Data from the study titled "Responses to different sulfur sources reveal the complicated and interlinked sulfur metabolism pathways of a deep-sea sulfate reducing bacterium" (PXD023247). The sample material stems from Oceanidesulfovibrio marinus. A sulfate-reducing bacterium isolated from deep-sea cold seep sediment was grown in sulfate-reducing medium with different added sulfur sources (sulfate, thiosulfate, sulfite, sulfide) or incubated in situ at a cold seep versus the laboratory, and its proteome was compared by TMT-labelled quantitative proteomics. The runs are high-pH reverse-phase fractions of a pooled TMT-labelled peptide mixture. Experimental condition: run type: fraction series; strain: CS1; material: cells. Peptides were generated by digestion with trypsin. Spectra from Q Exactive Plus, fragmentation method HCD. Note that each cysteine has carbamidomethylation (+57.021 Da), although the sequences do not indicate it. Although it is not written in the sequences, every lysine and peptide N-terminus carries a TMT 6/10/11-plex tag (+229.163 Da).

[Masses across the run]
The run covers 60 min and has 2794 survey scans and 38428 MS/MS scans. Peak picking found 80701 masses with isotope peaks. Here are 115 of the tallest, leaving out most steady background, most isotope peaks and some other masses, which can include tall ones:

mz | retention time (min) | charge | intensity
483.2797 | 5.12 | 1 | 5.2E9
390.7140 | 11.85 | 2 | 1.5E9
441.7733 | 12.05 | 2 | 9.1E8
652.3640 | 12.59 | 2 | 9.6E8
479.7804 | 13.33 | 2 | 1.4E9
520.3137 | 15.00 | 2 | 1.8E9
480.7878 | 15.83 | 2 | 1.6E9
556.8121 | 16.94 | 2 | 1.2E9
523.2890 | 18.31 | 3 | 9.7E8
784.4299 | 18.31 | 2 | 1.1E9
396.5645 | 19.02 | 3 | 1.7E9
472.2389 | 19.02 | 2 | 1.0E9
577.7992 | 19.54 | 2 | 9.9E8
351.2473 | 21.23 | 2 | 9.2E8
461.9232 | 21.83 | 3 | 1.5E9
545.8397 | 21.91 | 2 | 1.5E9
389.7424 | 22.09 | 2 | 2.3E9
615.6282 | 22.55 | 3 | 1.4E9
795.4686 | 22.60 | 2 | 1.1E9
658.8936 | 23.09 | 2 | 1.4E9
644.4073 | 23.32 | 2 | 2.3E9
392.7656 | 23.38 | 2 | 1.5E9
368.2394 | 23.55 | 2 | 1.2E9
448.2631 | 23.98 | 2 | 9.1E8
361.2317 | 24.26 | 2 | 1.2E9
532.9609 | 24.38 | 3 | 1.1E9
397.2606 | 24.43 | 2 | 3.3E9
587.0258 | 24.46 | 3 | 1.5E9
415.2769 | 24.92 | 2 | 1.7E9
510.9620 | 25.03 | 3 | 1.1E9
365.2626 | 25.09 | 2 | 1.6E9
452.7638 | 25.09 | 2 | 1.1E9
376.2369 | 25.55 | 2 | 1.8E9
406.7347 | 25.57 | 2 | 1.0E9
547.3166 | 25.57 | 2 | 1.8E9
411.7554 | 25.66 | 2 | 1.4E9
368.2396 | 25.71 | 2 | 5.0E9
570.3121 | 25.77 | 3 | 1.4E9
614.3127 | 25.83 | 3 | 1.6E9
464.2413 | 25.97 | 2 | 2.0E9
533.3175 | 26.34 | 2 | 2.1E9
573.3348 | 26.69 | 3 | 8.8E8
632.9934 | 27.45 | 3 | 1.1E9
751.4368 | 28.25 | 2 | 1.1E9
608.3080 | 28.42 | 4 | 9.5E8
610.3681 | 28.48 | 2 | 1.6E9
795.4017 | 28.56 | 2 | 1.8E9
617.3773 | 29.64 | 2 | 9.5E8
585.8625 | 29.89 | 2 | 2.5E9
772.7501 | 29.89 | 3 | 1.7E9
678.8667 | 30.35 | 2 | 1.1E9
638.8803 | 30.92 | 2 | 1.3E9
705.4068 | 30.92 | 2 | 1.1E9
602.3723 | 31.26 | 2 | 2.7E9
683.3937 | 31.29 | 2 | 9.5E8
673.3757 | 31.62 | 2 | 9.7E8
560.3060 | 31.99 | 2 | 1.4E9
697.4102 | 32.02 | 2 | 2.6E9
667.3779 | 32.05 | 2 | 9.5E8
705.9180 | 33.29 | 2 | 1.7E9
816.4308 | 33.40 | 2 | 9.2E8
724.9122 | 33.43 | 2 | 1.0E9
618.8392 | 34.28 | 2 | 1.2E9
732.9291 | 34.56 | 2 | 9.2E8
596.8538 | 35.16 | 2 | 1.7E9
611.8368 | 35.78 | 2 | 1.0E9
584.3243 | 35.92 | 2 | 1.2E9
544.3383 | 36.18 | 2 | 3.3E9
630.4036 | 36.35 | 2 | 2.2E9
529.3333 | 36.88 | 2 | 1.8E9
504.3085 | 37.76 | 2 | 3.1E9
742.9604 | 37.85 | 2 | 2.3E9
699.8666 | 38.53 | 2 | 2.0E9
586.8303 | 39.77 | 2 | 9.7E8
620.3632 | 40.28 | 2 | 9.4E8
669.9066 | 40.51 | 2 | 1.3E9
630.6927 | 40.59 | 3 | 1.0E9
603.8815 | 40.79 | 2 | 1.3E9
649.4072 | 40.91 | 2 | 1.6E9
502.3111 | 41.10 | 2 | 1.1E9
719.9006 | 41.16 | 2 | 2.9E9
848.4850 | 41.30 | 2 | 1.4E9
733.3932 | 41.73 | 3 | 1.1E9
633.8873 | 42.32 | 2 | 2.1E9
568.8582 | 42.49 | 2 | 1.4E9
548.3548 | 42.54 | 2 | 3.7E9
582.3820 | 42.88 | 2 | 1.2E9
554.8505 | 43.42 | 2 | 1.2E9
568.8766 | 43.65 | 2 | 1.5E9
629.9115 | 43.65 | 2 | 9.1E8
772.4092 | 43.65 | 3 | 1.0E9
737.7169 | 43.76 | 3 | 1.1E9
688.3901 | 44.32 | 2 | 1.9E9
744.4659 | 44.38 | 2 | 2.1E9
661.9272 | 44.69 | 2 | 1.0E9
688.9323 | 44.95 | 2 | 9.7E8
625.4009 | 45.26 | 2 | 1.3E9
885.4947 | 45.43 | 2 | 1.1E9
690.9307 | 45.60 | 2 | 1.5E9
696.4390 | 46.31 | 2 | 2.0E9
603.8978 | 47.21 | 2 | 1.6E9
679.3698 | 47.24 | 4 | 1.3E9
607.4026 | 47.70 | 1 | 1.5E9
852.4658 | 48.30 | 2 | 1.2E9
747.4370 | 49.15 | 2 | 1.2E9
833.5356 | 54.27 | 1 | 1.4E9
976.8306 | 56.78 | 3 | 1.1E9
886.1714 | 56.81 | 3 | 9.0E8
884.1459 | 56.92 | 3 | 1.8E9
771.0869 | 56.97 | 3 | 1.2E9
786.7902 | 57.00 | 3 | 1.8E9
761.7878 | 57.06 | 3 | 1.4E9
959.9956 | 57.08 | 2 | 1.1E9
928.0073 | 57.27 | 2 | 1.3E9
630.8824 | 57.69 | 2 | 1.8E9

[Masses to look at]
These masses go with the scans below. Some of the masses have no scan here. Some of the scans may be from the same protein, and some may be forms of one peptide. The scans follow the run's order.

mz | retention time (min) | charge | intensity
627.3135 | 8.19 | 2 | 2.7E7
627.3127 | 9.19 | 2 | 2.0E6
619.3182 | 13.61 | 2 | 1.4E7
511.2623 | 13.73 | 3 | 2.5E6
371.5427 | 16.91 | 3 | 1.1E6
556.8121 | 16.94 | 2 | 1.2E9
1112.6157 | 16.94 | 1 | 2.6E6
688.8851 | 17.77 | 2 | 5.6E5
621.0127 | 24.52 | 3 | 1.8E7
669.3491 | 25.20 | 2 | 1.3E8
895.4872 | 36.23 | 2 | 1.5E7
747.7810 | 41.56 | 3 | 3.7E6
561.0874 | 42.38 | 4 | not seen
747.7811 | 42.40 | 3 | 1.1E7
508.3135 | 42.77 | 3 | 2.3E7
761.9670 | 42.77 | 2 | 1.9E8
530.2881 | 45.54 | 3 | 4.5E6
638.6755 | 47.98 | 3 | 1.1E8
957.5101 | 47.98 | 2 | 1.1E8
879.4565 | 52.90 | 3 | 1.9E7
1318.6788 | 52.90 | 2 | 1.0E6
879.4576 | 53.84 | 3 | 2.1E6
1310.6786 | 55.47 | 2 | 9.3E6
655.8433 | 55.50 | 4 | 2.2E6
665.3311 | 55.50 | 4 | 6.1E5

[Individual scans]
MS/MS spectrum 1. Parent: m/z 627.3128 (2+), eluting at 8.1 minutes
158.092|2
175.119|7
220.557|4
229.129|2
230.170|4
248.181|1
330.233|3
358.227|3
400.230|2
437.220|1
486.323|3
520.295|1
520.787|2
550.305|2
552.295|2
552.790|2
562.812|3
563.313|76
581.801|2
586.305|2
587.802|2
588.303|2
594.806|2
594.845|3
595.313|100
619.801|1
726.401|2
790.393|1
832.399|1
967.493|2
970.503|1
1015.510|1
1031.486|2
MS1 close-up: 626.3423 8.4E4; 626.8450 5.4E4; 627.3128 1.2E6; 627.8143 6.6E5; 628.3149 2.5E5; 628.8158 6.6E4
Fragment matches: 175.12 -> y1 +R, 358.23 -> b1 +Q, 790.39 -> b5, 158.09 -> y1-NH3, 229.13 -> y2-NH3, 400.23 -> y4-CH4SO, 832.40 -> y8-CH4SO, 726.40 -> b5-CH4SO, 1015.51 -> b8-CH4SO, 330.23 -> a1, 595.31 -> parent-CH4SO^2, 230.17 -> cleaved tag
First choice: QM(+15.99)VGEM(+15.99)AAR
Confidence in the match: 90%
Next best: n/a

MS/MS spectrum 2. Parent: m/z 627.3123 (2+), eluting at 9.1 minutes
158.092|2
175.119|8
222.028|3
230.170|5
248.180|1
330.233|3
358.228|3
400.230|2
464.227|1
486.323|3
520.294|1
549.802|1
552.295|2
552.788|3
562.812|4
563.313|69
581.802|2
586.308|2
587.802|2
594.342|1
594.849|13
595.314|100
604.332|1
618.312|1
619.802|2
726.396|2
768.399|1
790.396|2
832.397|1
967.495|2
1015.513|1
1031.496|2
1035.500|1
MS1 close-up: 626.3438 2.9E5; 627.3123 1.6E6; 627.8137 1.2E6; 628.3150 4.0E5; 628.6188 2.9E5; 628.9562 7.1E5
Same precursor as scan 1. Recurring here: scan 1's b1, b5 and y1.
Fragment matches: 175.12 -> y1 +R, 464.23 -> y4 +M(+15.99)AA, 358.23 -> b1 +Q, 604.33 -> b3 +M(+15.99)V, 790.40 -> b5 +GE, 158.09 -> y1-NH3, 400.23 -> y4-CH4SO, 832.40 -> y8-CH4SO, 726.40 -> b5-CH4SO, 330.23 -> a1, 595.31 -> parent-CH4SO^2, 618.31 -> parent-H2O^2, 230.17 -> cleaved tag
First choice: QM(+15.99)VGEM(+15.99)AAR
Confidence in the match: 90%
Next best: n/a

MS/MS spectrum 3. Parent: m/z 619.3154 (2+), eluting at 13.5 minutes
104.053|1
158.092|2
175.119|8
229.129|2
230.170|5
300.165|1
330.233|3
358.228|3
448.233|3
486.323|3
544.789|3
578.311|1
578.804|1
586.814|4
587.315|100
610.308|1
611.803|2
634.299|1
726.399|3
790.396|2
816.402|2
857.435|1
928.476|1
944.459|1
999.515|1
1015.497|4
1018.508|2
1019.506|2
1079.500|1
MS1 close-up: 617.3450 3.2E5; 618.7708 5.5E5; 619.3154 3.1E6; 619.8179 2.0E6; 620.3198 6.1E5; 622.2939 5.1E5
Relative to scan 2, this peptide measures about 15.99 Da lighter. Shared peaks include scan 2's b1, b5 and y1. Shifted by that mass: that scan's y4 to 448.23.
Fragment matches: 175.12 -> y1 +R, 448.23 -> y4 +MAA, 634.30 -> y6 +GE, 358.23 -> b1 +Q, 790.40 -> b5, 158.09 -> y1-NH3, 229.13 -> y2-NH3, 300.17 -> y3-NH3, 816.40 -> y8-CH4SO, 726.40 -> b5-CH4SO, 857.44 -> b6-CH4SO, 928.48 -> b7-CH4SO, 999.52 -> b8-CH4SO, 330.23 -> a1, 587.32 -> parent-CH4SO^2, 610.31 -> parent-H2O^2, 104.05 -> M immonium, 230.17 -> cleaved tag
First choice: QM(+15.99)VGEMAAR
Confidence in the match: 99%
Next best: n/a

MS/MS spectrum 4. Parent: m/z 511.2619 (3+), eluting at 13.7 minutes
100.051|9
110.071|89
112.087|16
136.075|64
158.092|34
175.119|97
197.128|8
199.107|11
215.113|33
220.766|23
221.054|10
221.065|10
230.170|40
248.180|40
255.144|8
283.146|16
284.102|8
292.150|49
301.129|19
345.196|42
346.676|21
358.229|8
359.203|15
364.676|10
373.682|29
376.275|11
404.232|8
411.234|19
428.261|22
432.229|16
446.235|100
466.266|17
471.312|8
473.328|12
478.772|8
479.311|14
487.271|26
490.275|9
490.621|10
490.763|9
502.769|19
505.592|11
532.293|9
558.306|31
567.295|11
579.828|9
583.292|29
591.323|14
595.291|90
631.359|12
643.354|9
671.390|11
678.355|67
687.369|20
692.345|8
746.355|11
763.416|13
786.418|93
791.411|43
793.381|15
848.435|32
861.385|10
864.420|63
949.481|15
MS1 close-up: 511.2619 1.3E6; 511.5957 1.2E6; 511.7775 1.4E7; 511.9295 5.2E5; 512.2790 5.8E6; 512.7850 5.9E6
Fragment matches: 175.12 -> y1 +R, 359.20 -> y3 +SP, 446.24 -> y4 +S, 583.29 -> y5 +H, 292.15 -> y5^2, 746.36 -> y6 +Y, 373.68 -> y6^2, 861.39 -> y7 +D, 358.23 -> b1 +Q, 487.27 -> b2 +E, 558.31 -> b3 +A, 671.39 -> b4 +L, 786.42 -> b5 +D, 949.48 -> b6 +Y, 158.09 -> y1-NH3, 255.14 -> y2-NH3, 283.15 -> y5-H2O^2, 364.68 -> y6-H2O^2, 301.13 -> int YH, 110.07 -> H immonium, 112.09 -> R-NH3 immonium, 136.08 -> Y immonium, 230.17 -> cleaved tag
First choice: QEALDYHSSPR
Confidence in the match: 99%
Next best: n/a

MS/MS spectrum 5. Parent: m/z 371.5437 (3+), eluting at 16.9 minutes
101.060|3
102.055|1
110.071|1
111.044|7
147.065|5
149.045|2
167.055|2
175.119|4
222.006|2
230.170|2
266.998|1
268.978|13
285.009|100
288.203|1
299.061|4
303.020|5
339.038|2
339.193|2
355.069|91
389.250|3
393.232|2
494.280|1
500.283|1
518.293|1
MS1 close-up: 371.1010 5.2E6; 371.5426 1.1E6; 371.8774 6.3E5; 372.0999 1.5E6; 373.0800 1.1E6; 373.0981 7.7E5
Fragment matches: 175.12 -> y1 +R, 288.20 -> y2 +I, 389.25 -> y3 +T, 518.29 -> y4 +E, 393.23 -> b1 +Y, 494.28 -> b2 +T, 500.28 -> y4-H2O, 102.06 -> E immonium, 230.17 -> cleaved tag
First choice: YTTETIR
Confidence in the match: 90%
Next best: n/a

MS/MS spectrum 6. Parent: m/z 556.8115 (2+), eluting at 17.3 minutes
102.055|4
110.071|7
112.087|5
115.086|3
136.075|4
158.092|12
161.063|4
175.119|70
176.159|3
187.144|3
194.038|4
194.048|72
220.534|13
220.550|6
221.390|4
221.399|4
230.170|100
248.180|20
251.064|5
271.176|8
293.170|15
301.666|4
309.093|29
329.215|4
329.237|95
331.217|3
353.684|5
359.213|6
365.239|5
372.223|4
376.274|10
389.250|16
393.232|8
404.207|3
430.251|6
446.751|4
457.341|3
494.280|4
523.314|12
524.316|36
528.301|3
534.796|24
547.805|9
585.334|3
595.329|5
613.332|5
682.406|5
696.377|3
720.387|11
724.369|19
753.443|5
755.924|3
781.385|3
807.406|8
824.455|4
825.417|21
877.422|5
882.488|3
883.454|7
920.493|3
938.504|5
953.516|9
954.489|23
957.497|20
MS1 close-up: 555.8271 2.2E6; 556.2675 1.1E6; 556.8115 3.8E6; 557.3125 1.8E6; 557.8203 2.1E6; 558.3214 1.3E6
Same neutral mass as scan 5, at another charge and at about the same time. Recurring here: scan 5's b1, b2, y1 and y3.
Fragment matches: 175.12 -> y1 +R, 389.25 -> y3 +TI, 720.39 -> y6 +TTE, 393.23 -> b1 +Y, 494.28 -> b2 +T, 595.33 -> b3 +T, 724.37 -> b4 +E, 825.42 -> b5 +T, 938.50 -> b6 +I, 158.09 -> y1-NH3, 271.18 -> y2-NH3, 372.22 -> y3-NH3, 807.41 -> b5-H2O, 920.49 -> b6-H2O, 365.24 -> a1, 696.38 -> a4, 547.81 -> parent-H2O^2, 102.06 -> E immonium, 112.09 -> R-NH3 immonium, 136.08 -> Y immonium, 230.17 -> cleaved tag
First choice: YTTETIR
Confidence in the match: 99%
Next best: n/a

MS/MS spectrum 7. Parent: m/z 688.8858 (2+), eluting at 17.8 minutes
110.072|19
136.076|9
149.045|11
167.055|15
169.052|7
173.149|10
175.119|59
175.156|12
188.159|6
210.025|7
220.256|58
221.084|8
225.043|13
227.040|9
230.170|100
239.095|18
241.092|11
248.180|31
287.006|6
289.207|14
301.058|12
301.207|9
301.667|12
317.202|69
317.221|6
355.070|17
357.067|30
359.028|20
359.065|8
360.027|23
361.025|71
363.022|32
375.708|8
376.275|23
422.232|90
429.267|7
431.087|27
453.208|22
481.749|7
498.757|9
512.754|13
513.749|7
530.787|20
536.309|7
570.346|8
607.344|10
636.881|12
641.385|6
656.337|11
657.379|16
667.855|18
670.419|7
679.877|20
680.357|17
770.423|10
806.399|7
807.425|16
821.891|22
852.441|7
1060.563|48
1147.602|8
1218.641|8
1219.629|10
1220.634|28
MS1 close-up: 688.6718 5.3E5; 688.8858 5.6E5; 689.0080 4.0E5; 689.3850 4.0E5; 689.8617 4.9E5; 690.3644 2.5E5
Fragment matches: 376.28 -> y1 +K, 536.31 -> y2 +C, 607.34 -> y3 +A, 807.43 -> y5 +AE, 1060.56 -> y8 +PGV, 530.79 -> y8^2, 317.20 -> b1 +S, 570.35 -> b4 +PGV, 641.39 -> b5 +A, 770.42 -> b6 +E, 289.21 -> a1, 679.88 -> parent-H2O^2, 230.17 -> cleaved tag
First choice: SPGVAEACK
Confidence in the match: 99%
Next best: n/a

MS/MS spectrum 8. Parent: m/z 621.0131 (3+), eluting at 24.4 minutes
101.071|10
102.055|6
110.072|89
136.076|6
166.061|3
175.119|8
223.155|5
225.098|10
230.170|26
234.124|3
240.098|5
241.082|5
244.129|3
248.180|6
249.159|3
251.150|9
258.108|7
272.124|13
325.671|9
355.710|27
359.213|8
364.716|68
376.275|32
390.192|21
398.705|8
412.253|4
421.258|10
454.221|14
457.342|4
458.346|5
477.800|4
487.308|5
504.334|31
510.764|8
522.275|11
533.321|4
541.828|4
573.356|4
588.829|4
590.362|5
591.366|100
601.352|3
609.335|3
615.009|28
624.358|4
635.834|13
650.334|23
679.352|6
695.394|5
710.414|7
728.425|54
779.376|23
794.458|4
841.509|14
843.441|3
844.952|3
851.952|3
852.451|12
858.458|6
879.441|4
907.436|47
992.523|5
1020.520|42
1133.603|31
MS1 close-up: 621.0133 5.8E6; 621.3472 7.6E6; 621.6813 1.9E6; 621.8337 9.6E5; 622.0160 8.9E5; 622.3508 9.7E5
Fragment matches: 376.28 -> y1 +K, 504.33 -> y2 +Q, 591.37 -> y3 +S, 728.43 -> y4 +H, 364.72 -> y4^2, 841.51 -> y5 +L, 421.26 -> y5^2, 477.80 -> y6^2 +L, 541.83 -> y7^2 +Q, 359.21 -> b1 +E, 522.28 -> b2 +Y, 650.33 -> b3 +Q, 779.38 -> b4 +E, 907.44 -> b5 +Q, 1020.52 -> b6 +L, 1133.60 -> b7 +L, 635.83 -> b8^2 +H, 679.35 -> b9^2 +S, 487.31 -> y2-NH3, 573.36 -> y3-H2O, 710.41 -> y4-H2O, 355.71 -> y4-H2O^2, 412.25 -> y5-H2O^2, 533.32 -> y7-NH3^2, 879.44 -> a5, 992.52 -> a6, 615.01 -> parent-H2O^3, 223.16 -> int LH-CO, 225.10 -> int HS, 240.10 -> int QE-H2O, 251.15 -> int LH, 258.11 -> int QE, 101.07 -> Q immonium, 102.06 -> E immonium, 110.07 -> H immonium, 136.08 -> Y immonium, 230.17 -> cleaved tag
First choice: EYQEQLLHSQK
Confidence in the match: 99%
Next best: n/a

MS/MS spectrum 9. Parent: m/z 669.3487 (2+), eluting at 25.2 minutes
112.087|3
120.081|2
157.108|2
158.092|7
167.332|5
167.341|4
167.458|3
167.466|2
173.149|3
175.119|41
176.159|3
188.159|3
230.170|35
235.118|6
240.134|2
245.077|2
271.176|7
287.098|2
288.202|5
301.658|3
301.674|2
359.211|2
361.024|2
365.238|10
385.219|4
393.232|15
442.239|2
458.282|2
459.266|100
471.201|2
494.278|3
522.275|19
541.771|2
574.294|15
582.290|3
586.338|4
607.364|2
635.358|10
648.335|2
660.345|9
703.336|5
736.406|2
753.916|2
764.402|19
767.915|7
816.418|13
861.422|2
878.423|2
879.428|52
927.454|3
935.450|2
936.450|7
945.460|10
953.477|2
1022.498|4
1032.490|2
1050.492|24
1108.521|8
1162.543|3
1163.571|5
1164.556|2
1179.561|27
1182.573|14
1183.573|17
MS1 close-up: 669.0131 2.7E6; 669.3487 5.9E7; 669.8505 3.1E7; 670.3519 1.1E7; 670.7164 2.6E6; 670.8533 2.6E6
Fragment matches: 175.12 -> y1 +R, 288.20 -> y2 +I, 459.27 -> y4 +GN, 574.29 -> y5 +D, 703.34 -> y6 +E, 816.42 -> y7 +L, 945.46 -> y8 +E, 393.23 -> b1 +Y, 522.28 -> b2 +E, 635.36 -> b3 +L, 764.40 -> b4 +E, 879.43 -> b5 +D, 936.45 -> b6 +G, 1050.49 -> b7 +N, 1163.57 -> b8 +I, 157.11 -> y1-H2O, 158.09 -> y1-NH3, 271.18 -> y2-NH3, 385.22 -> y3-NH3, 442.24 -> y4-NH3, 927.45 -> y8-H2O, 861.42 -> b5-H2O, 1032.49 -> b7-H2O, 365.24 -> a1, 494.28 -> a2, 607.36 -> a3, 736.41 -> a4, 1022.50 -> a7, 660.35 -> parent-H2O^2, 245.08 -> int ED, 287.10 -> int DGN, 112.09 -> R-NH3 immonium, 230.17 -> cleaved tag
First choice: YELEDGNIR
Confidence in the match: 99%
Next best: n/a

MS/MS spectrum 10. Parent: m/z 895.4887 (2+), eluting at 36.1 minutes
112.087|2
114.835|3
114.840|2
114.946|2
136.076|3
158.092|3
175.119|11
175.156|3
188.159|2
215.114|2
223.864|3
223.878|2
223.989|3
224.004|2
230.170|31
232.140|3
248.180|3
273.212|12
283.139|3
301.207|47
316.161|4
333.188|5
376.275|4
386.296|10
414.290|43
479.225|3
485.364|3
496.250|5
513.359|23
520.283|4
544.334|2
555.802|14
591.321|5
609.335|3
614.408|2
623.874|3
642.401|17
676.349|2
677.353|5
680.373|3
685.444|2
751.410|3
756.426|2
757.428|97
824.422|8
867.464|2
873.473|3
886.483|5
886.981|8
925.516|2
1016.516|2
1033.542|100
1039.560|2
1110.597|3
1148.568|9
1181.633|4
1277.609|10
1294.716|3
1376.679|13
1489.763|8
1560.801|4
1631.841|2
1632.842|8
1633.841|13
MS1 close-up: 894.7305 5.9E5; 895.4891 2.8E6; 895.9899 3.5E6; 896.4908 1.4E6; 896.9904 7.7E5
Fragment matches: 175.12 -> y1 +R, 232.14 -> y2 +G, 333.19 -> y3 +T, 496.25 -> y4 +Y, 609.34 -> y5 +L, 680.37 -> y6 +A, 751.41 -> y7 +A, 1033.54 -> y10 +PAN, 1148.57 -> y11 +D, 1277.61 -> y12 +E, 1376.68 -> y13 +V, 1489.76 -> y14 +I, 301.21 -> b1 +A, 414.29 -> b2 +I, 513.36 -> b3 +V, 642.40 -> b4 +E, 757.43 -> b5 +D, 925.52 -> b7 +PA, 1039.56 -> b8 +N, 1110.60 -> b9 +A, 1181.63 -> b10 +A, 1294.72 -> b11 +L, 158.09 -> y1-NH3, 215.11 -> y2-NH3, 316.16 -> y3-NH3, 479.23 -> y4-NH3, 591.32 -> y5-H2O, 1016.52 -> y10-NH3, 273.21 -> a1, 386.30 -> a2, 485.36 -> a3, 614.41 -> a4, 886.48 -> parent-H2O^2, 283.14 -> int PAN, 112.09 -> R-NH3 immonium, 136.08 -> Y immonium, 230.17 -> cleaved tag, 886.98 -> parent-H2O^2+i
First choice: AIVEDPANAALYTGR
Confidence in the match: 99%
Next best: n/a

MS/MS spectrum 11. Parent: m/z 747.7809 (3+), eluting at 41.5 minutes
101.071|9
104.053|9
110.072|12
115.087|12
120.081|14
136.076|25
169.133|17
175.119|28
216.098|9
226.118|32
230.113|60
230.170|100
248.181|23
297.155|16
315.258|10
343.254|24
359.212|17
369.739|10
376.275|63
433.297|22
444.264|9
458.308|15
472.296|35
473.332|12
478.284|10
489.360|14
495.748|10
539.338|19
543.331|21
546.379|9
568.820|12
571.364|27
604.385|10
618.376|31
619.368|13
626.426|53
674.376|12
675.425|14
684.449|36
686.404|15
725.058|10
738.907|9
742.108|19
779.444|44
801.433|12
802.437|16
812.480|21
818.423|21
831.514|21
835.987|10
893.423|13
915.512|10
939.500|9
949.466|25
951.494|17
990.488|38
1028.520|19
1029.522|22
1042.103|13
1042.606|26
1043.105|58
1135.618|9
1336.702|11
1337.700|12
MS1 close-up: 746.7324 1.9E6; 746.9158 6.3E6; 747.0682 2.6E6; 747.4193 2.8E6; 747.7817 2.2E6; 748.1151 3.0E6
Fragment matches: 376.28 -> y1 +K, 618.38 -> y3 +NQ, 990.49 -> y6 +PCN(+0.98), 495.75 -> y6^2, 674.38 -> y7^2 +K, 779.44 -> y9^2 +PI, 835.99 -> y10^2 +I, 343.25 -> b1 +L, 472.30 -> b2 +E, 571.36 -> b3 +V, 684.45 -> b4 +I, 626.43 -> b7^2 +PIK, 812.48 -> b10^2 +PCN(+0.98), 315.26 -> a1, 742.11 -> parent-NH3^3, 101.07 -> Q immonium, 230.17 -> cleaved tag
First choice: LEVIPIKPCN(+0.98)NQK
Confidence in the match: 95%
Next best: n/a

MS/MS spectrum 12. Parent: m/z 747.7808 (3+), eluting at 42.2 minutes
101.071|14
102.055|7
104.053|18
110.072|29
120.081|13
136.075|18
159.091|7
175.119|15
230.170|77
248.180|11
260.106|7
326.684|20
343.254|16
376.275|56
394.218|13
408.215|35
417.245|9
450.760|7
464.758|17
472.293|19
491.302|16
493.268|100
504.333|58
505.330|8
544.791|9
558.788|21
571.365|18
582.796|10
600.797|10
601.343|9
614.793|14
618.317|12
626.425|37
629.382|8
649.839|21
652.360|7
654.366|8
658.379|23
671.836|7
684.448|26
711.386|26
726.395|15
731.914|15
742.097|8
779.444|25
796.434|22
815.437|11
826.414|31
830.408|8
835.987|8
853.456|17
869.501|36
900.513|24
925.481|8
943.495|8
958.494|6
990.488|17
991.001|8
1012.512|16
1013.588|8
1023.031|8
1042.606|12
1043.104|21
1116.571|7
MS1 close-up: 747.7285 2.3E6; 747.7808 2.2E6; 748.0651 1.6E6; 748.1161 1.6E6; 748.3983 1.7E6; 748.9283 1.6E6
The same precursor as scan 11. A modification may sit on another residue here, which would move the fragments between the two sites. Recurring here: that scan's b2, b3, b4, b7^2, y1, y6, y9^2 and y10^2.
Fragment matches: 376.28 -> y1 +K, 504.33 -> y2 +Q, 990.49 -> y6, 779.44 -> y9^2 +PIK, 835.99 -> y10^2 +I, 343.25 -> b1 +L, 472.29 -> b2 +E, 571.37 -> b3 +V, 684.45 -> b4 +I, 626.43 -> b7^2 +PIK, 869.50 -> b11^2, 742.10 -> parent-NH3^3, 101.07 -> Q immonium, 102.06 -> E immonium, 230.17 -> cleaved tag
First choice: LEVIPIKPCNN(+0.98)QK
Confidence in the match: 85%
Next best: LEVIPIKPCN(+0.98)NQK - 10%

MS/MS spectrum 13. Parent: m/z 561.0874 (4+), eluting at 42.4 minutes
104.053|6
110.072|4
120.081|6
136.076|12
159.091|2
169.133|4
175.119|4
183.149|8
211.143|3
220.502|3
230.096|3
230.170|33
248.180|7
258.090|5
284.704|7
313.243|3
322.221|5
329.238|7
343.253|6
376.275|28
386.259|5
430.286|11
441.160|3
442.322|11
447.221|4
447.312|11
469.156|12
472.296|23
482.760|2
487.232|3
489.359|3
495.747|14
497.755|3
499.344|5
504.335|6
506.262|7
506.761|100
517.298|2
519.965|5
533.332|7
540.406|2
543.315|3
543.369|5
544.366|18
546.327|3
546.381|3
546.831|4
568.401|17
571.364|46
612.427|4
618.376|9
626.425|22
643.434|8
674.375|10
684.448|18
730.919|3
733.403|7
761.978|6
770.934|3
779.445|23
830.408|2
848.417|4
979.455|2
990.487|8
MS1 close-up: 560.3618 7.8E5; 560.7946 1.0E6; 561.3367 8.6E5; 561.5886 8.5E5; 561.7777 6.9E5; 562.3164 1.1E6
Same neutral mass as scan 12, in a different charge state and at about the same time. A modification may sit on another residue here, which would move the fragments between the two sites. Recurring here: that scan's b2, b3, b4, b7^2, y1, y2, y6 and y9^2.
Fragment matches: 376.28 -> y1 +K, 504.34 -> y2 +Q, 618.38 -> y3 +N, 733.40 -> y4 +N(+0.98), 447.22 -> y5^2 +C, 990.49 -> y6 +P, 495.75 -> y6^2, 674.38 -> y7^2 +K, 730.92 -> y8^2 +I, 779.45 -> y9^2 +P, 519.97 -> y9^3, 343.25 -> b1 +L, 472.30 -> b2 +E, 571.36 -> b3 +V, 684.45 -> b4 +I, 626.43 -> b7^2 +PIK, 487.23 -> y6-NH3^2, 770.93 -> y9-NH3^2, 543.37 -> a3, 568.40 -> int PIK, 230.17 -> cleaved tag
First choice: LEVIPIKPCN(+0.98)NQK
Confidence in the match: 95%
Next best: n/a

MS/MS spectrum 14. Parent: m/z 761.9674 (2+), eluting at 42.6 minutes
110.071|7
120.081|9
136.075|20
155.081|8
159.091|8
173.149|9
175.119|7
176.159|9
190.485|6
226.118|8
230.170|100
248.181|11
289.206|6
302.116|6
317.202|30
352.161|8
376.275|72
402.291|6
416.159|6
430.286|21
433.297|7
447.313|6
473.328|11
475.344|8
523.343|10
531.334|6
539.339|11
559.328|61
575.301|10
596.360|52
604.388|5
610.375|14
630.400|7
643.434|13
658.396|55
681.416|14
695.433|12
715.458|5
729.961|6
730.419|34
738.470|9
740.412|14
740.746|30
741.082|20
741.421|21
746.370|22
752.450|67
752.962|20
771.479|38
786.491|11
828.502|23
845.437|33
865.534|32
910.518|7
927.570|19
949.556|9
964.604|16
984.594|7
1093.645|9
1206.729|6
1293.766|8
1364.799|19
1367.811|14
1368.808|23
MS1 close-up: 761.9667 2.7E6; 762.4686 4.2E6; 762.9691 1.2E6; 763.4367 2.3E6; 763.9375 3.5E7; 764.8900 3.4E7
Fragment matches: 376.28 -> y1 +K, 539.34 -> y2 +Y, 596.36 -> y3 +G, 695.43 -> y4 +V, 752.45 -> y5 +G, 865.53 -> y6 +I, 964.60 -> y7 +V, 1093.65 -> y8 +E, 1206.73 -> y9 +L, 317.20 -> b1 +S, 430.29 -> b2 +L, 559.33 -> b3 +E, 658.40 -> b4 +V, 771.48 -> b5 +I, 828.50 -> b6 +G, 927.57 -> b7 +V, 984.59 -> b8 +G, 289.21 -> a1, 402.29 -> a2, 531.33 -> a3, 630.40 -> a4, 752.96 -> parent-H2O^2, 136.08 -> Y immonium, 230.17 -> cleaved tag
First choice: SLEVIGVGYK
Confidence in the match: 99%
Next best: n/a

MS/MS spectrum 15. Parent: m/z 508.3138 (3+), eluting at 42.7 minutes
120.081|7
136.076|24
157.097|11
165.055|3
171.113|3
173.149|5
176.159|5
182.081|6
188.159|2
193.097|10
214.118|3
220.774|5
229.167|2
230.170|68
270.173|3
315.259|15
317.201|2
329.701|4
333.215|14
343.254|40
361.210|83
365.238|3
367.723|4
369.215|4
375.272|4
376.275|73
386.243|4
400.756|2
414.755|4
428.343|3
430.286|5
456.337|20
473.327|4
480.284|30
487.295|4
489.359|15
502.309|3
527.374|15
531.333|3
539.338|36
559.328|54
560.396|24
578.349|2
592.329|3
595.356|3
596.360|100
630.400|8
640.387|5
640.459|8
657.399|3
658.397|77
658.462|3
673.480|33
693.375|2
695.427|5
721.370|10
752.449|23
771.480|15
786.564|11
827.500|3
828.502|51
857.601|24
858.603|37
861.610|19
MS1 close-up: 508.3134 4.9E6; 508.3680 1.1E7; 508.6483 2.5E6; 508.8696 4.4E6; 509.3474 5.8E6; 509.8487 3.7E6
Same neutral mass as scan 14, at another charge and at about the same time. Recurring here: that scan's b4, b5, b6, y1, y2, y3, y4 and y5.
Fragment matches: 376.28 -> y1 +K, 539.34 -> y2 +Y, 270.17 -> y2^2, 596.36 -> y3 +G, 695.43 -> y4 +V, 752.45 -> y5 +G, 317.20 -> b1 +S, 430.29 -> b2 +L, 559.33 -> b3 +E, 658.40 -> b4 +V, 771.48 -> b5 +I, 828.50 -> b6 +G, 578.35 -> y3-H2O, 595.36 -> y9-NH3^2, 640.39 -> b4-H2O, 531.33 -> a3, 630.40 -> a4, 502.31 -> parent-H2O^3, 157.10 -> int GV, 171.11 -> int IG, 214.12 -> int GVG, 136.08 -> Y immonium, 230.17 -> cleaved tag
First choice: SLEVIGVGYK
Confidence in the match: 99%
Next best: n/a

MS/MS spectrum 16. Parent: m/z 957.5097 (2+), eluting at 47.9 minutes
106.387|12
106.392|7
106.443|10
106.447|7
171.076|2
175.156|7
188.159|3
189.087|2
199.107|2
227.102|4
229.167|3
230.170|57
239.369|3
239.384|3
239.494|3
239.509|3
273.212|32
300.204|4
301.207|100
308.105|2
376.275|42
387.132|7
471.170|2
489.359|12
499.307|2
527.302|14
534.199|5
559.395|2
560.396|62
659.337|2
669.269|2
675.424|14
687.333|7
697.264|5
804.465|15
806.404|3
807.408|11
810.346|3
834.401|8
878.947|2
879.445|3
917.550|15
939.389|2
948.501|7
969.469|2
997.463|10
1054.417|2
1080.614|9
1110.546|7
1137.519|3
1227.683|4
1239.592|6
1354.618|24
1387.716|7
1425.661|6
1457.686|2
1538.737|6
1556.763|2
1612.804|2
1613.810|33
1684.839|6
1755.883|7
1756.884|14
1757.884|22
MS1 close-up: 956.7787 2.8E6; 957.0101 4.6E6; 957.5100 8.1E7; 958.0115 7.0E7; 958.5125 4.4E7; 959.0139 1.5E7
Fragment matches: 376.28 -> y1 +K, 489.36 -> y2 +L, 560.40 -> y3 +A, 675.42 -> y4 +D, 804.47 -> y5 +E, 917.55 -> y6 +I, 1080.61 -> y7 +Y, 1227.68 -> y8 +F, 1387.72 -> y9 +C, 1613.81 -> y11 +PE, 807.41 -> y11^2, 301.21 -> b1 +A, 527.30 -> b3 +PE, 687.33 -> b4 +C, 834.40 -> b5 +F, 997.46 -> b6 +Y, 1110.55 -> b7 +I, 1239.59 -> b8 +E, 1354.62 -> b9 +D, 1425.66 -> b10 +A, 1538.74 -> b11 +L, 273.21 -> a1, 499.31 -> a3, 659.34 -> a4, 806.40 -> a5, 969.47 -> a6, 948.50 -> parent-H2O^2, 199.11 -> int PE-CO, 227.10 -> int PE, 308.11 -> int CF, 387.13 -> int PEC, 471.17 -> int CFY, 534.20 -> int PECF, 697.26 -> int PECFY, 810.35 -> int PECFYI, 230.17 -> cleaved tag
First choice: APECFYIEDALK
Confidence in the match: 99%
Next best: n/a

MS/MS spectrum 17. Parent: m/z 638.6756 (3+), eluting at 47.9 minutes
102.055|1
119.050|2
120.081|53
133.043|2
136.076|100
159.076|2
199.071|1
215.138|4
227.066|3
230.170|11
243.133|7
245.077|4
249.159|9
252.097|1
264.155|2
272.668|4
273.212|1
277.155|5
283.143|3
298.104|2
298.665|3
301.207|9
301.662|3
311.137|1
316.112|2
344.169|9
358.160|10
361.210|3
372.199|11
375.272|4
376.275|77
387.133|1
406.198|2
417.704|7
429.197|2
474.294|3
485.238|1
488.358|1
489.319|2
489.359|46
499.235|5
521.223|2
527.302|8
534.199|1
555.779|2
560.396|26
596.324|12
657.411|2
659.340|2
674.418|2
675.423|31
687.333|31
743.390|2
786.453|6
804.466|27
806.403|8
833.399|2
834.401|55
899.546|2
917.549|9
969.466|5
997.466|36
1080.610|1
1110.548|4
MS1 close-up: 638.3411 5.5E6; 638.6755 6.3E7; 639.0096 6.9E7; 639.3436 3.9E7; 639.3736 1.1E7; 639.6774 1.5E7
Same neutral mass as scan 16, in a different charge state and at about the same time. Shared peaks include that scan's b7, y1, y2, y3, y4, y5, y6 and y7.
Fragment matches: 376.28 -> y1 +K, 489.36 -> y2 +L, 560.40 -> y3 +A, 675.42 -> y4 +D, 804.47 -> y5 +E, 917.55 -> y6 +I, 1080.61 -> y7 +Y, 301.21 -> b1 +A, 527.30 -> b3 +PE, 687.33 -> b4 +C, 834.40 -> b5 +F, 997.47 -> b6 +Y, 1110.55 -> b7 +I, 657.41 -> y4-H2O, 786.45 -> y5-H2O, 899.55 -> y6-H2O, 273.21 -> a1, 659.34 -> a4, 806.40 -> a5, 969.47 -> a6, 215.14 -> int IE-CO, 227.07 -> int ED-H2O, 243.13 -> int IE, 245.08 -> int ED, 249.16 -> int YI-CO, 277.16 -> int YI, 283.14 -> int FY-CO, 298.10 -> int EDA-H2O, 311.14 -> int FY, 316.11 -> int EDA, 358.16 -> int IED, 387.13 -> int PEC, 406.20 -> int YIE, 429.20 -> int IEDA, 521.22 -> int YIED, 534.20 -> int PECF, 102.06 -> E immonium, 120.08 -> F immonium, 133.04 -> C(cam) immonium, 136.08 -> Y immonium, 230.17 -> cleaved tag
First choice: APECFYIEDALK
Confidence in the match: 99%
Next best: n/a

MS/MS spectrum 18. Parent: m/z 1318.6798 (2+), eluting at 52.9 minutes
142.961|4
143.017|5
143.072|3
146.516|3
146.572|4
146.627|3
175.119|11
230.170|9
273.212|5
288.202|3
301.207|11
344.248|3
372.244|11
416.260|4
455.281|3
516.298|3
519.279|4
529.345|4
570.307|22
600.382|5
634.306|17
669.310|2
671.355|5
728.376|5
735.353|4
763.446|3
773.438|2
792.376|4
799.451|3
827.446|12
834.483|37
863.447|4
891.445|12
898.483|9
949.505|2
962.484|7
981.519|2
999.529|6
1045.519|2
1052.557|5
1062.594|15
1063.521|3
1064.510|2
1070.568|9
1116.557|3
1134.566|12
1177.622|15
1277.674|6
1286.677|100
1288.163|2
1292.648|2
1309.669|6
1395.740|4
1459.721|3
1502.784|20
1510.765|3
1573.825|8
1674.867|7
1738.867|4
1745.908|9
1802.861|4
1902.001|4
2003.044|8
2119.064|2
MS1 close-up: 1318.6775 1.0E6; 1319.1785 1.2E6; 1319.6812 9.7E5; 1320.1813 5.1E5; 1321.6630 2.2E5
Fragment matches: 175.12 -> y1 +R, 288.20 -> y2 +L, 416.26 -> y3 +Q, 529.35 -> y4 +L, 600.38 -> y5 +A, 763.45 -> y6 +Y, 834.48 -> y7 +A, 949.51 -> y8 +D, 1062.59 -> y9 +L, 1177.62 -> y10 +D, 1292.65 -> y11 +D, 1502.78 -> y13 +PI, 1573.83 -> y14 +A, 1674.87 -> y15 +T, 1745.91 -> y16 +A, 1902.00 -> y18 +GV, 2003.04 -> y19 +T, 301.21 -> b1 +A, 372.24 -> b2 +A, 519.28 -> b3 +M(+15.99), 634.31 -> b4 +D, 735.35 -> b5 +T, 792.38 -> b6 +G, 891.45 -> b7 +V, 962.48 -> b8 +A, 1063.52 -> b9 +T, 1134.57 -> b10 +A, 1459.72 -> b13 +PID, 1802.86 -> b16 +DLD, 455.28 -> b3-CH4SO, 570.31 -> b4-CH4SO, 671.36 -> b5-CH4SO, 728.38 -> b6-CH4SO, 827.45 -> b7-CH4SO, 898.48 -> b8-CH4SO, 999.53 -> b9-CH4SO, 1045.52 -> b9-H2O, 1070.57 -> b10-CH4SO, 1116.56 -> b10-H2O, 1395.74 -> b13-CH4SO, 1510.77 -> b14-CH4SO, 1738.87 -> b16-CH4SO, 273.21 -> a1, 344.25 -> a2, 863.45 -> a7, 1286.68 -> parent-CH4SO^2, 1309.67 -> parent-H2O^2, 669.31 -> int PIDDLD, 230.17 -> cleaved tag
First choice: AAM(+15.99)DTGVATAPIDDLDAYALQLR
Confidence in the match: 99%
Next best: n/a

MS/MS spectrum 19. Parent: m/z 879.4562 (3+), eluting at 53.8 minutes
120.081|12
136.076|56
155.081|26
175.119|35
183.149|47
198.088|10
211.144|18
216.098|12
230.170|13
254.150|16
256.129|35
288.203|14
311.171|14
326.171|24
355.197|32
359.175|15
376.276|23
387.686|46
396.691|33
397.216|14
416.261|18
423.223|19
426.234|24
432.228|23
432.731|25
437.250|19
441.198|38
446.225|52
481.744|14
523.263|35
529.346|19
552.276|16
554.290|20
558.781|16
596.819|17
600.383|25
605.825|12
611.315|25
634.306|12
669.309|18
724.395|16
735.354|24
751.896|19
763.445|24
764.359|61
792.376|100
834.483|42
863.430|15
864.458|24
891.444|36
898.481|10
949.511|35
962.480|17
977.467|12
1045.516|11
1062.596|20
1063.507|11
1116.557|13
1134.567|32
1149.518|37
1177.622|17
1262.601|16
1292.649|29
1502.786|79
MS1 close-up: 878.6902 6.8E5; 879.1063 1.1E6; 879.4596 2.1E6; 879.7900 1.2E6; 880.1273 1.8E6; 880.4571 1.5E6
Same neutral mass as scan 18, in a different charge state. The peaks in common include that scan's y5, y6, y7, y8, y9, y10, y11 and y13.
Fragment matches: 175.12 -> y1 +R, 288.20 -> y2 +L, 416.26 -> y3 +Q, 529.35 -> y4 +L, 600.38 -> y5 +A, 763.45 -> y6 +Y, 834.48 -> y7 +A, 949.51 -> y8 +D, 1062.60 -> y9 +L, 1177.62 -> y10 +D, 1292.65 -> y11 +D, 1502.79 -> y13 +PI, 751.90 -> y13^2, 634.31 -> b4, 735.35 -> b5 +T, 792.38 -> b6 +G, 891.44 -> b7 +V, 962.48 -> b8 +A, 1134.57 -> b10 +TA, 864.46 -> y16-H2O^2, 898.48 -> b8-CH4SO, 1045.52 -> b9-H2O, 1116.56 -> b10-H2O, 183.15 -> int PI-CO, 211.14 -> int PI, 326.17 -> int PID, 441.20 -> int PIDD, 669.31 -> int PIDDLD, 136.08 -> Y immonium, 230.17 -> cleaved tag
First choice: AAM(+15.99)DTGVATAPIDDLDAYALQLR
Confidence in the match: 99%
Next best: n/a

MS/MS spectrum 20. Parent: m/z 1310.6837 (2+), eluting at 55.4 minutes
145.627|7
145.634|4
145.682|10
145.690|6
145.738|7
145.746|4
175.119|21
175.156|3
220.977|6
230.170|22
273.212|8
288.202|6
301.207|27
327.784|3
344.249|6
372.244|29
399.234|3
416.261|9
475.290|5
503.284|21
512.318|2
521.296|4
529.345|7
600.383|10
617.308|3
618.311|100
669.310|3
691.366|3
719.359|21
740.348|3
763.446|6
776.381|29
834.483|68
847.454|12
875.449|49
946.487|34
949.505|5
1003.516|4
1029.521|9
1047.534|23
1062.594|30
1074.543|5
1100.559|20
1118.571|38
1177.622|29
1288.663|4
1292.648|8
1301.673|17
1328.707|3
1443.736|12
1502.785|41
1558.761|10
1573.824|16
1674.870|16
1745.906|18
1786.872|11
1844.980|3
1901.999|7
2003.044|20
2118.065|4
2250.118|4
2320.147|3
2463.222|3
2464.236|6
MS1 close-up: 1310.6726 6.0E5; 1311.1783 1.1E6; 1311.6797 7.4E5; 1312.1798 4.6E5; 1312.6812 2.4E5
Relative to scan 18, this peptide measures about 15.99 Da lighter. Shared peaks include scan 18's y10, y11, y13, y14, y15, y16, y18 and y19. Moved by the same mass: that scan's b3 to 503.28, b4 to 618.31, b5 to 719.36, b6 to 776.38, b7 to 875.45.
Fragment matches: 175.12 -> y1 +R, 288.20 -> y2 +L, 416.26 -> y3 +Q, 529.35 -> y4 +L, 600.38 -> y5 +A, 763.45 -> y6 +Y, 834.48 -> y7 +A, 949.51 -> y8 +D, 1062.59 -> y9 +L, 1177.62 -> y10 +D, 1292.65 -> y11 +D, 1502.79 -> y13 +PI, 1573.82 -> y14 +A, 1674.87 -> y15 +T, 1745.91 -> y16 +A, 1844.98 -> y17 +V, 1902.00 -> y18 +G, 2003.04 -> y19 +T, 2118.07 -> y20 +D, 2320.15 -> y22 +AM, 301.21 -> b1 +A, 372.24 -> b2 +A, 503.28 -> b3 +M, 618.31 -> b4 +D, 719.36 -> b5 +T, 776.38 -> b6 +G, 875.45 -> b7 +V, 946.49 -> b8 +A, 1047.53 -> b9 +T, 1118.57 -> b10 +A, 1328.71 -> b12 +PI, 1443.74 -> b13 +D, 1558.76 -> b14 +D, 1786.87 -> b16 +LD, 399.23 -> y3-NH3, 512.32 -> y4-NH3, 1029.52 -> b9-H2O, 1100.56 -> b10-H2O, 273.21 -> a1, 344.25 -> a2, 475.29 -> a3, 691.37 -> a5, 847.45 -> a7, 1301.67 -> parent-H2O^2, 669.31 -> int PIDDLD, 230.17 -> cleaved tag
First choice: AAMDTGVATAPIDDLDAYALQLR
Confidence in the match: 99%
Next best: n/a

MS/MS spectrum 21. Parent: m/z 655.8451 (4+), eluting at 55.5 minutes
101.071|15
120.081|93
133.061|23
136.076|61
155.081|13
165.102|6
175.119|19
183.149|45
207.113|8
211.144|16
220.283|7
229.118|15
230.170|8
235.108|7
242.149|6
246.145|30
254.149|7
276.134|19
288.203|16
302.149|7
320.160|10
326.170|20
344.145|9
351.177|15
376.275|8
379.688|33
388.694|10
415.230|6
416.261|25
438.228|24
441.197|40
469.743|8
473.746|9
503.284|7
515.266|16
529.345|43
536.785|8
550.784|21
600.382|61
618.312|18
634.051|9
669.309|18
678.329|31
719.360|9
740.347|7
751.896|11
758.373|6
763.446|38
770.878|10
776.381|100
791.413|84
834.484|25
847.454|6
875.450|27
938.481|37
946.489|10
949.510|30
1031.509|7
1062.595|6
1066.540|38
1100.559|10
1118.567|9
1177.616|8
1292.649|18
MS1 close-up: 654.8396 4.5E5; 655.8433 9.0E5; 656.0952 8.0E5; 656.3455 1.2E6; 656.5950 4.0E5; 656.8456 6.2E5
Same neutral mass as scan 20, at another charge and at about the same time. Recurring here: scan 20's y4, y5, y6, y7, y8, y9, y10 and y11.
Fragment matches: 175.12 -> y1 +R, 288.20 -> y2 +L, 416.26 -> y3 +Q, 529.35 -> y4 +L, 600.38 -> y5 +A, 763.45 -> y6 +Y, 834.48 -> y7 +A, 949.51 -> y8 +D, 1062.60 -> y9 +L, 1177.62 -> y10 +D, 1292.65 -> y11 +D, 751.90 -> y13^2 +PI, 503.28 -> b3 +AAM, 618.31 -> b4 +D, 719.36 -> b5 +T, 776.38 -> b6 +G, 875.45 -> b7 +V, 946.49 -> b8 +A, 1118.57 -> b10 +TA, 758.37 -> b6-H2O, 1100.56 -> b10-H2O, 847.45 -> a7, 183.15 -> int PI-CO, 207.11 -> int AY-CO, 211.14 -> int PI, 229.12 -> int ID, 235.11 -> int AY, 242.15 -> int LQ, 326.17 -> int PID, 344.15 -> int IDD, 441.20 -> int PIDD, 669.31 -> int PIDDLD, 101.07 -> Q immonium, 136.08 -> Y immonium, 230.17 -> cleaved tag
First choice: AAMDTGVATAPIDDLDAYALQLR
Confidence in the match: 99%
Next best: n/a

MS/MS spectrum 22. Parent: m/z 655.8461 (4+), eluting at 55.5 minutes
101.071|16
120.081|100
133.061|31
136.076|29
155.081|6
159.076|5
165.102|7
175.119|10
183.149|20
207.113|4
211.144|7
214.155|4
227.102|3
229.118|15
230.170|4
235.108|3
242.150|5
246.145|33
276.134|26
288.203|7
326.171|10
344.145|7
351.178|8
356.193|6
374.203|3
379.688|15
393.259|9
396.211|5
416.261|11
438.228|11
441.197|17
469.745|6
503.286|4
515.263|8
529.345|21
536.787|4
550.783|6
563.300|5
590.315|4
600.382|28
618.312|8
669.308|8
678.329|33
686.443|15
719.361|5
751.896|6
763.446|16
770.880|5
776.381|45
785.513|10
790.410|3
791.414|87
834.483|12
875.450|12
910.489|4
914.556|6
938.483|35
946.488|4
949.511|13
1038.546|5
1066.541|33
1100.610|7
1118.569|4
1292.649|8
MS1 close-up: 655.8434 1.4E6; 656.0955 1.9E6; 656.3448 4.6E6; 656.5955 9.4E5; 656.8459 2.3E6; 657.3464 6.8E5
Same neutral mass as scan 20, in a different charge state and at about the same time. The peaks in common include scan 20's y2, y3, y4, y5, y6, y7, y8 and y11.
Fragment matches: 175.12 -> y1 +R, 288.20 -> y2 +L, 416.26 -> y3 +Q, 529.35 -> y4 +L, 600.38 -> y5 +A, 763.45 -> y6 +Y, 834.48 -> y7 +A, 949.51 -> y8 +D, 1292.65 -> y11 +DDL, 751.90 -> y13^2 +PI, 503.29 -> b3 +AAM, 618.31 -> b4 +D, 719.36 -> b5 +T, 776.38 -> b6 +G, 875.45 -> b7 +V, 946.49 -> b8 +A, 1118.57 -> b10 +TA, 590.32 -> a4, 326.17 -> int PID, 344.15 -> int IDD, 441.20 -> int PIDD, 669.31 -> int PIDDLD, 101.07 -> Q immonium, 136.08 -> Y immonium, 230.17 -> cleaved tag
First choice: AAMDTGVATAPIDDLDAYALQLR
Confidence in the match: 99%
Next best: n/a

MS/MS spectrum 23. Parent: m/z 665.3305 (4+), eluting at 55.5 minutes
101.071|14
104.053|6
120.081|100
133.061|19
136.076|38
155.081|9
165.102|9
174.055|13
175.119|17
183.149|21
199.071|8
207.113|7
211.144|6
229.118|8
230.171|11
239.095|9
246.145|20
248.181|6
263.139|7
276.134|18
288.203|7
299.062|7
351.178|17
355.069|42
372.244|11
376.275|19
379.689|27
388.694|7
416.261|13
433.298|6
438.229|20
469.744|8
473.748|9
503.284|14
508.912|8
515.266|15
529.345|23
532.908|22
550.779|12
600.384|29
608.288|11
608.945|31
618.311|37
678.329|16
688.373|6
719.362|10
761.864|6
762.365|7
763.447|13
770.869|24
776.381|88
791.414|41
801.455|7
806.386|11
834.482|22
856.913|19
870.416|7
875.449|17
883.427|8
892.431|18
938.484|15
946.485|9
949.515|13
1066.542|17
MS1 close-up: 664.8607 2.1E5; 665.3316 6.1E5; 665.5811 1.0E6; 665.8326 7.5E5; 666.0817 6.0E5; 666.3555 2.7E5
Fragment matches: none
First choice: no confident match

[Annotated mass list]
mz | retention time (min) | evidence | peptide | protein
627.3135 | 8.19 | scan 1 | QM(+15.99)VGEM(+15.99)AAR | rplF
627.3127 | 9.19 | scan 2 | QM(+15.99)VGEM(+15.99)AAR | rplF
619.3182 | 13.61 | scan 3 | QM(+15.99)VGEMAAR | rplF
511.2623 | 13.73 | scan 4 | QEALDYHSSPR | Malate dehydrogenase (A0A6P1ZBZ7)
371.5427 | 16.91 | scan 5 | YTTETIR | rplF
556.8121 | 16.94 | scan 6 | YTTETIR | rplF
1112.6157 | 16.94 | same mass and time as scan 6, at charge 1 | YTTETIR | rplF
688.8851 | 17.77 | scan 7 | SPGVAEACK | Malate dehydrogenase (A0A6P1ZBZ7)
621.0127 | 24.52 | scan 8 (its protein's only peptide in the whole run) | EYQEQLLHSQK | histidine kinase (A0ABX6NIR4) (rests on one peptide)
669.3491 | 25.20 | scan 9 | YELEDGNIR | rplF
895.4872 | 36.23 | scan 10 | AIVEDPANAALYTGR | Malate dehydrogenase (A0A6P1ZBZ7)
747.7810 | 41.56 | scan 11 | LEVIPIKPCN(+0.98)NQK | Malate dehydrogenase (A0A6P1ZBZ7)
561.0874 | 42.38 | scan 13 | LEVIPIKPCN(+0.98)NQK | Malate dehydrogenase (A0A6P1ZBZ7)
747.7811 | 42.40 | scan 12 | LEVIPIKPCNN(+0.98)QK (site uncertain) | Malate dehydrogenase (A0A6P1ZBZ7)
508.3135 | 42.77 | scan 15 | SLEVIGVGYK | rplF
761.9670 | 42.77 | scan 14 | SLEVIGVGYK | rplF
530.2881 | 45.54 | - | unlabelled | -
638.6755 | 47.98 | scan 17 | APECFYIEDALK | Malate dehydrogenase (A0A6P1ZBZ7)
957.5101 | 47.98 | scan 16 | APECFYIEDALK | Malate dehydrogenase (A0A6P1ZBZ7)
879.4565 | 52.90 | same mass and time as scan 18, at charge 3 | AAM(+15.99)DTGVATAPIDDLDAYALQLR | Malate dehydrogenase (A0A6P1ZBZ7)
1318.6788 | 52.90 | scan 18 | AAM(+15.99)DTGVATAPIDDLDAYALQLR | Malate dehydrogenase (A0A6P1ZBZ7)
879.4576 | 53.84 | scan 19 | AAM(+15.99)DTGVATAPIDDLDAYALQLR | Malate dehydrogenase (A0A6P1ZBZ7)
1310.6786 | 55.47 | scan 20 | AAMDTGVATAPIDDLDAYALQLR | Malate dehydrogenase (A0A6P1ZBZ7)
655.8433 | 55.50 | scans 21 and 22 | AAMDTGVATAPIDDLDAYALQLR | Malate dehydrogenase (A0A6P1ZBZ7)
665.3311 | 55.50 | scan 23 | unlabelled | -

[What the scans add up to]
- Scans 1, 2, 3, 5, 6, 9, 14 and 15: 4 peptides of Large ribosomal subunit protein uL6 (rplF, A0A6P1ZCN2). These scans cover residues 43-51, 86-95, 138-146 and 163-169 of its 178 residues.
- Scans 4, 7, 10, 11, 12, 13, 16, 17, 18, 19, 20, 21 and 22: 6 peptides of Malate dehydrogenase (DQK91_21620, A0A6P1ZBZ7). These scans cover residues 7-17, 21-33, 40-63, 140-151 and 396-418 of its 436 residues.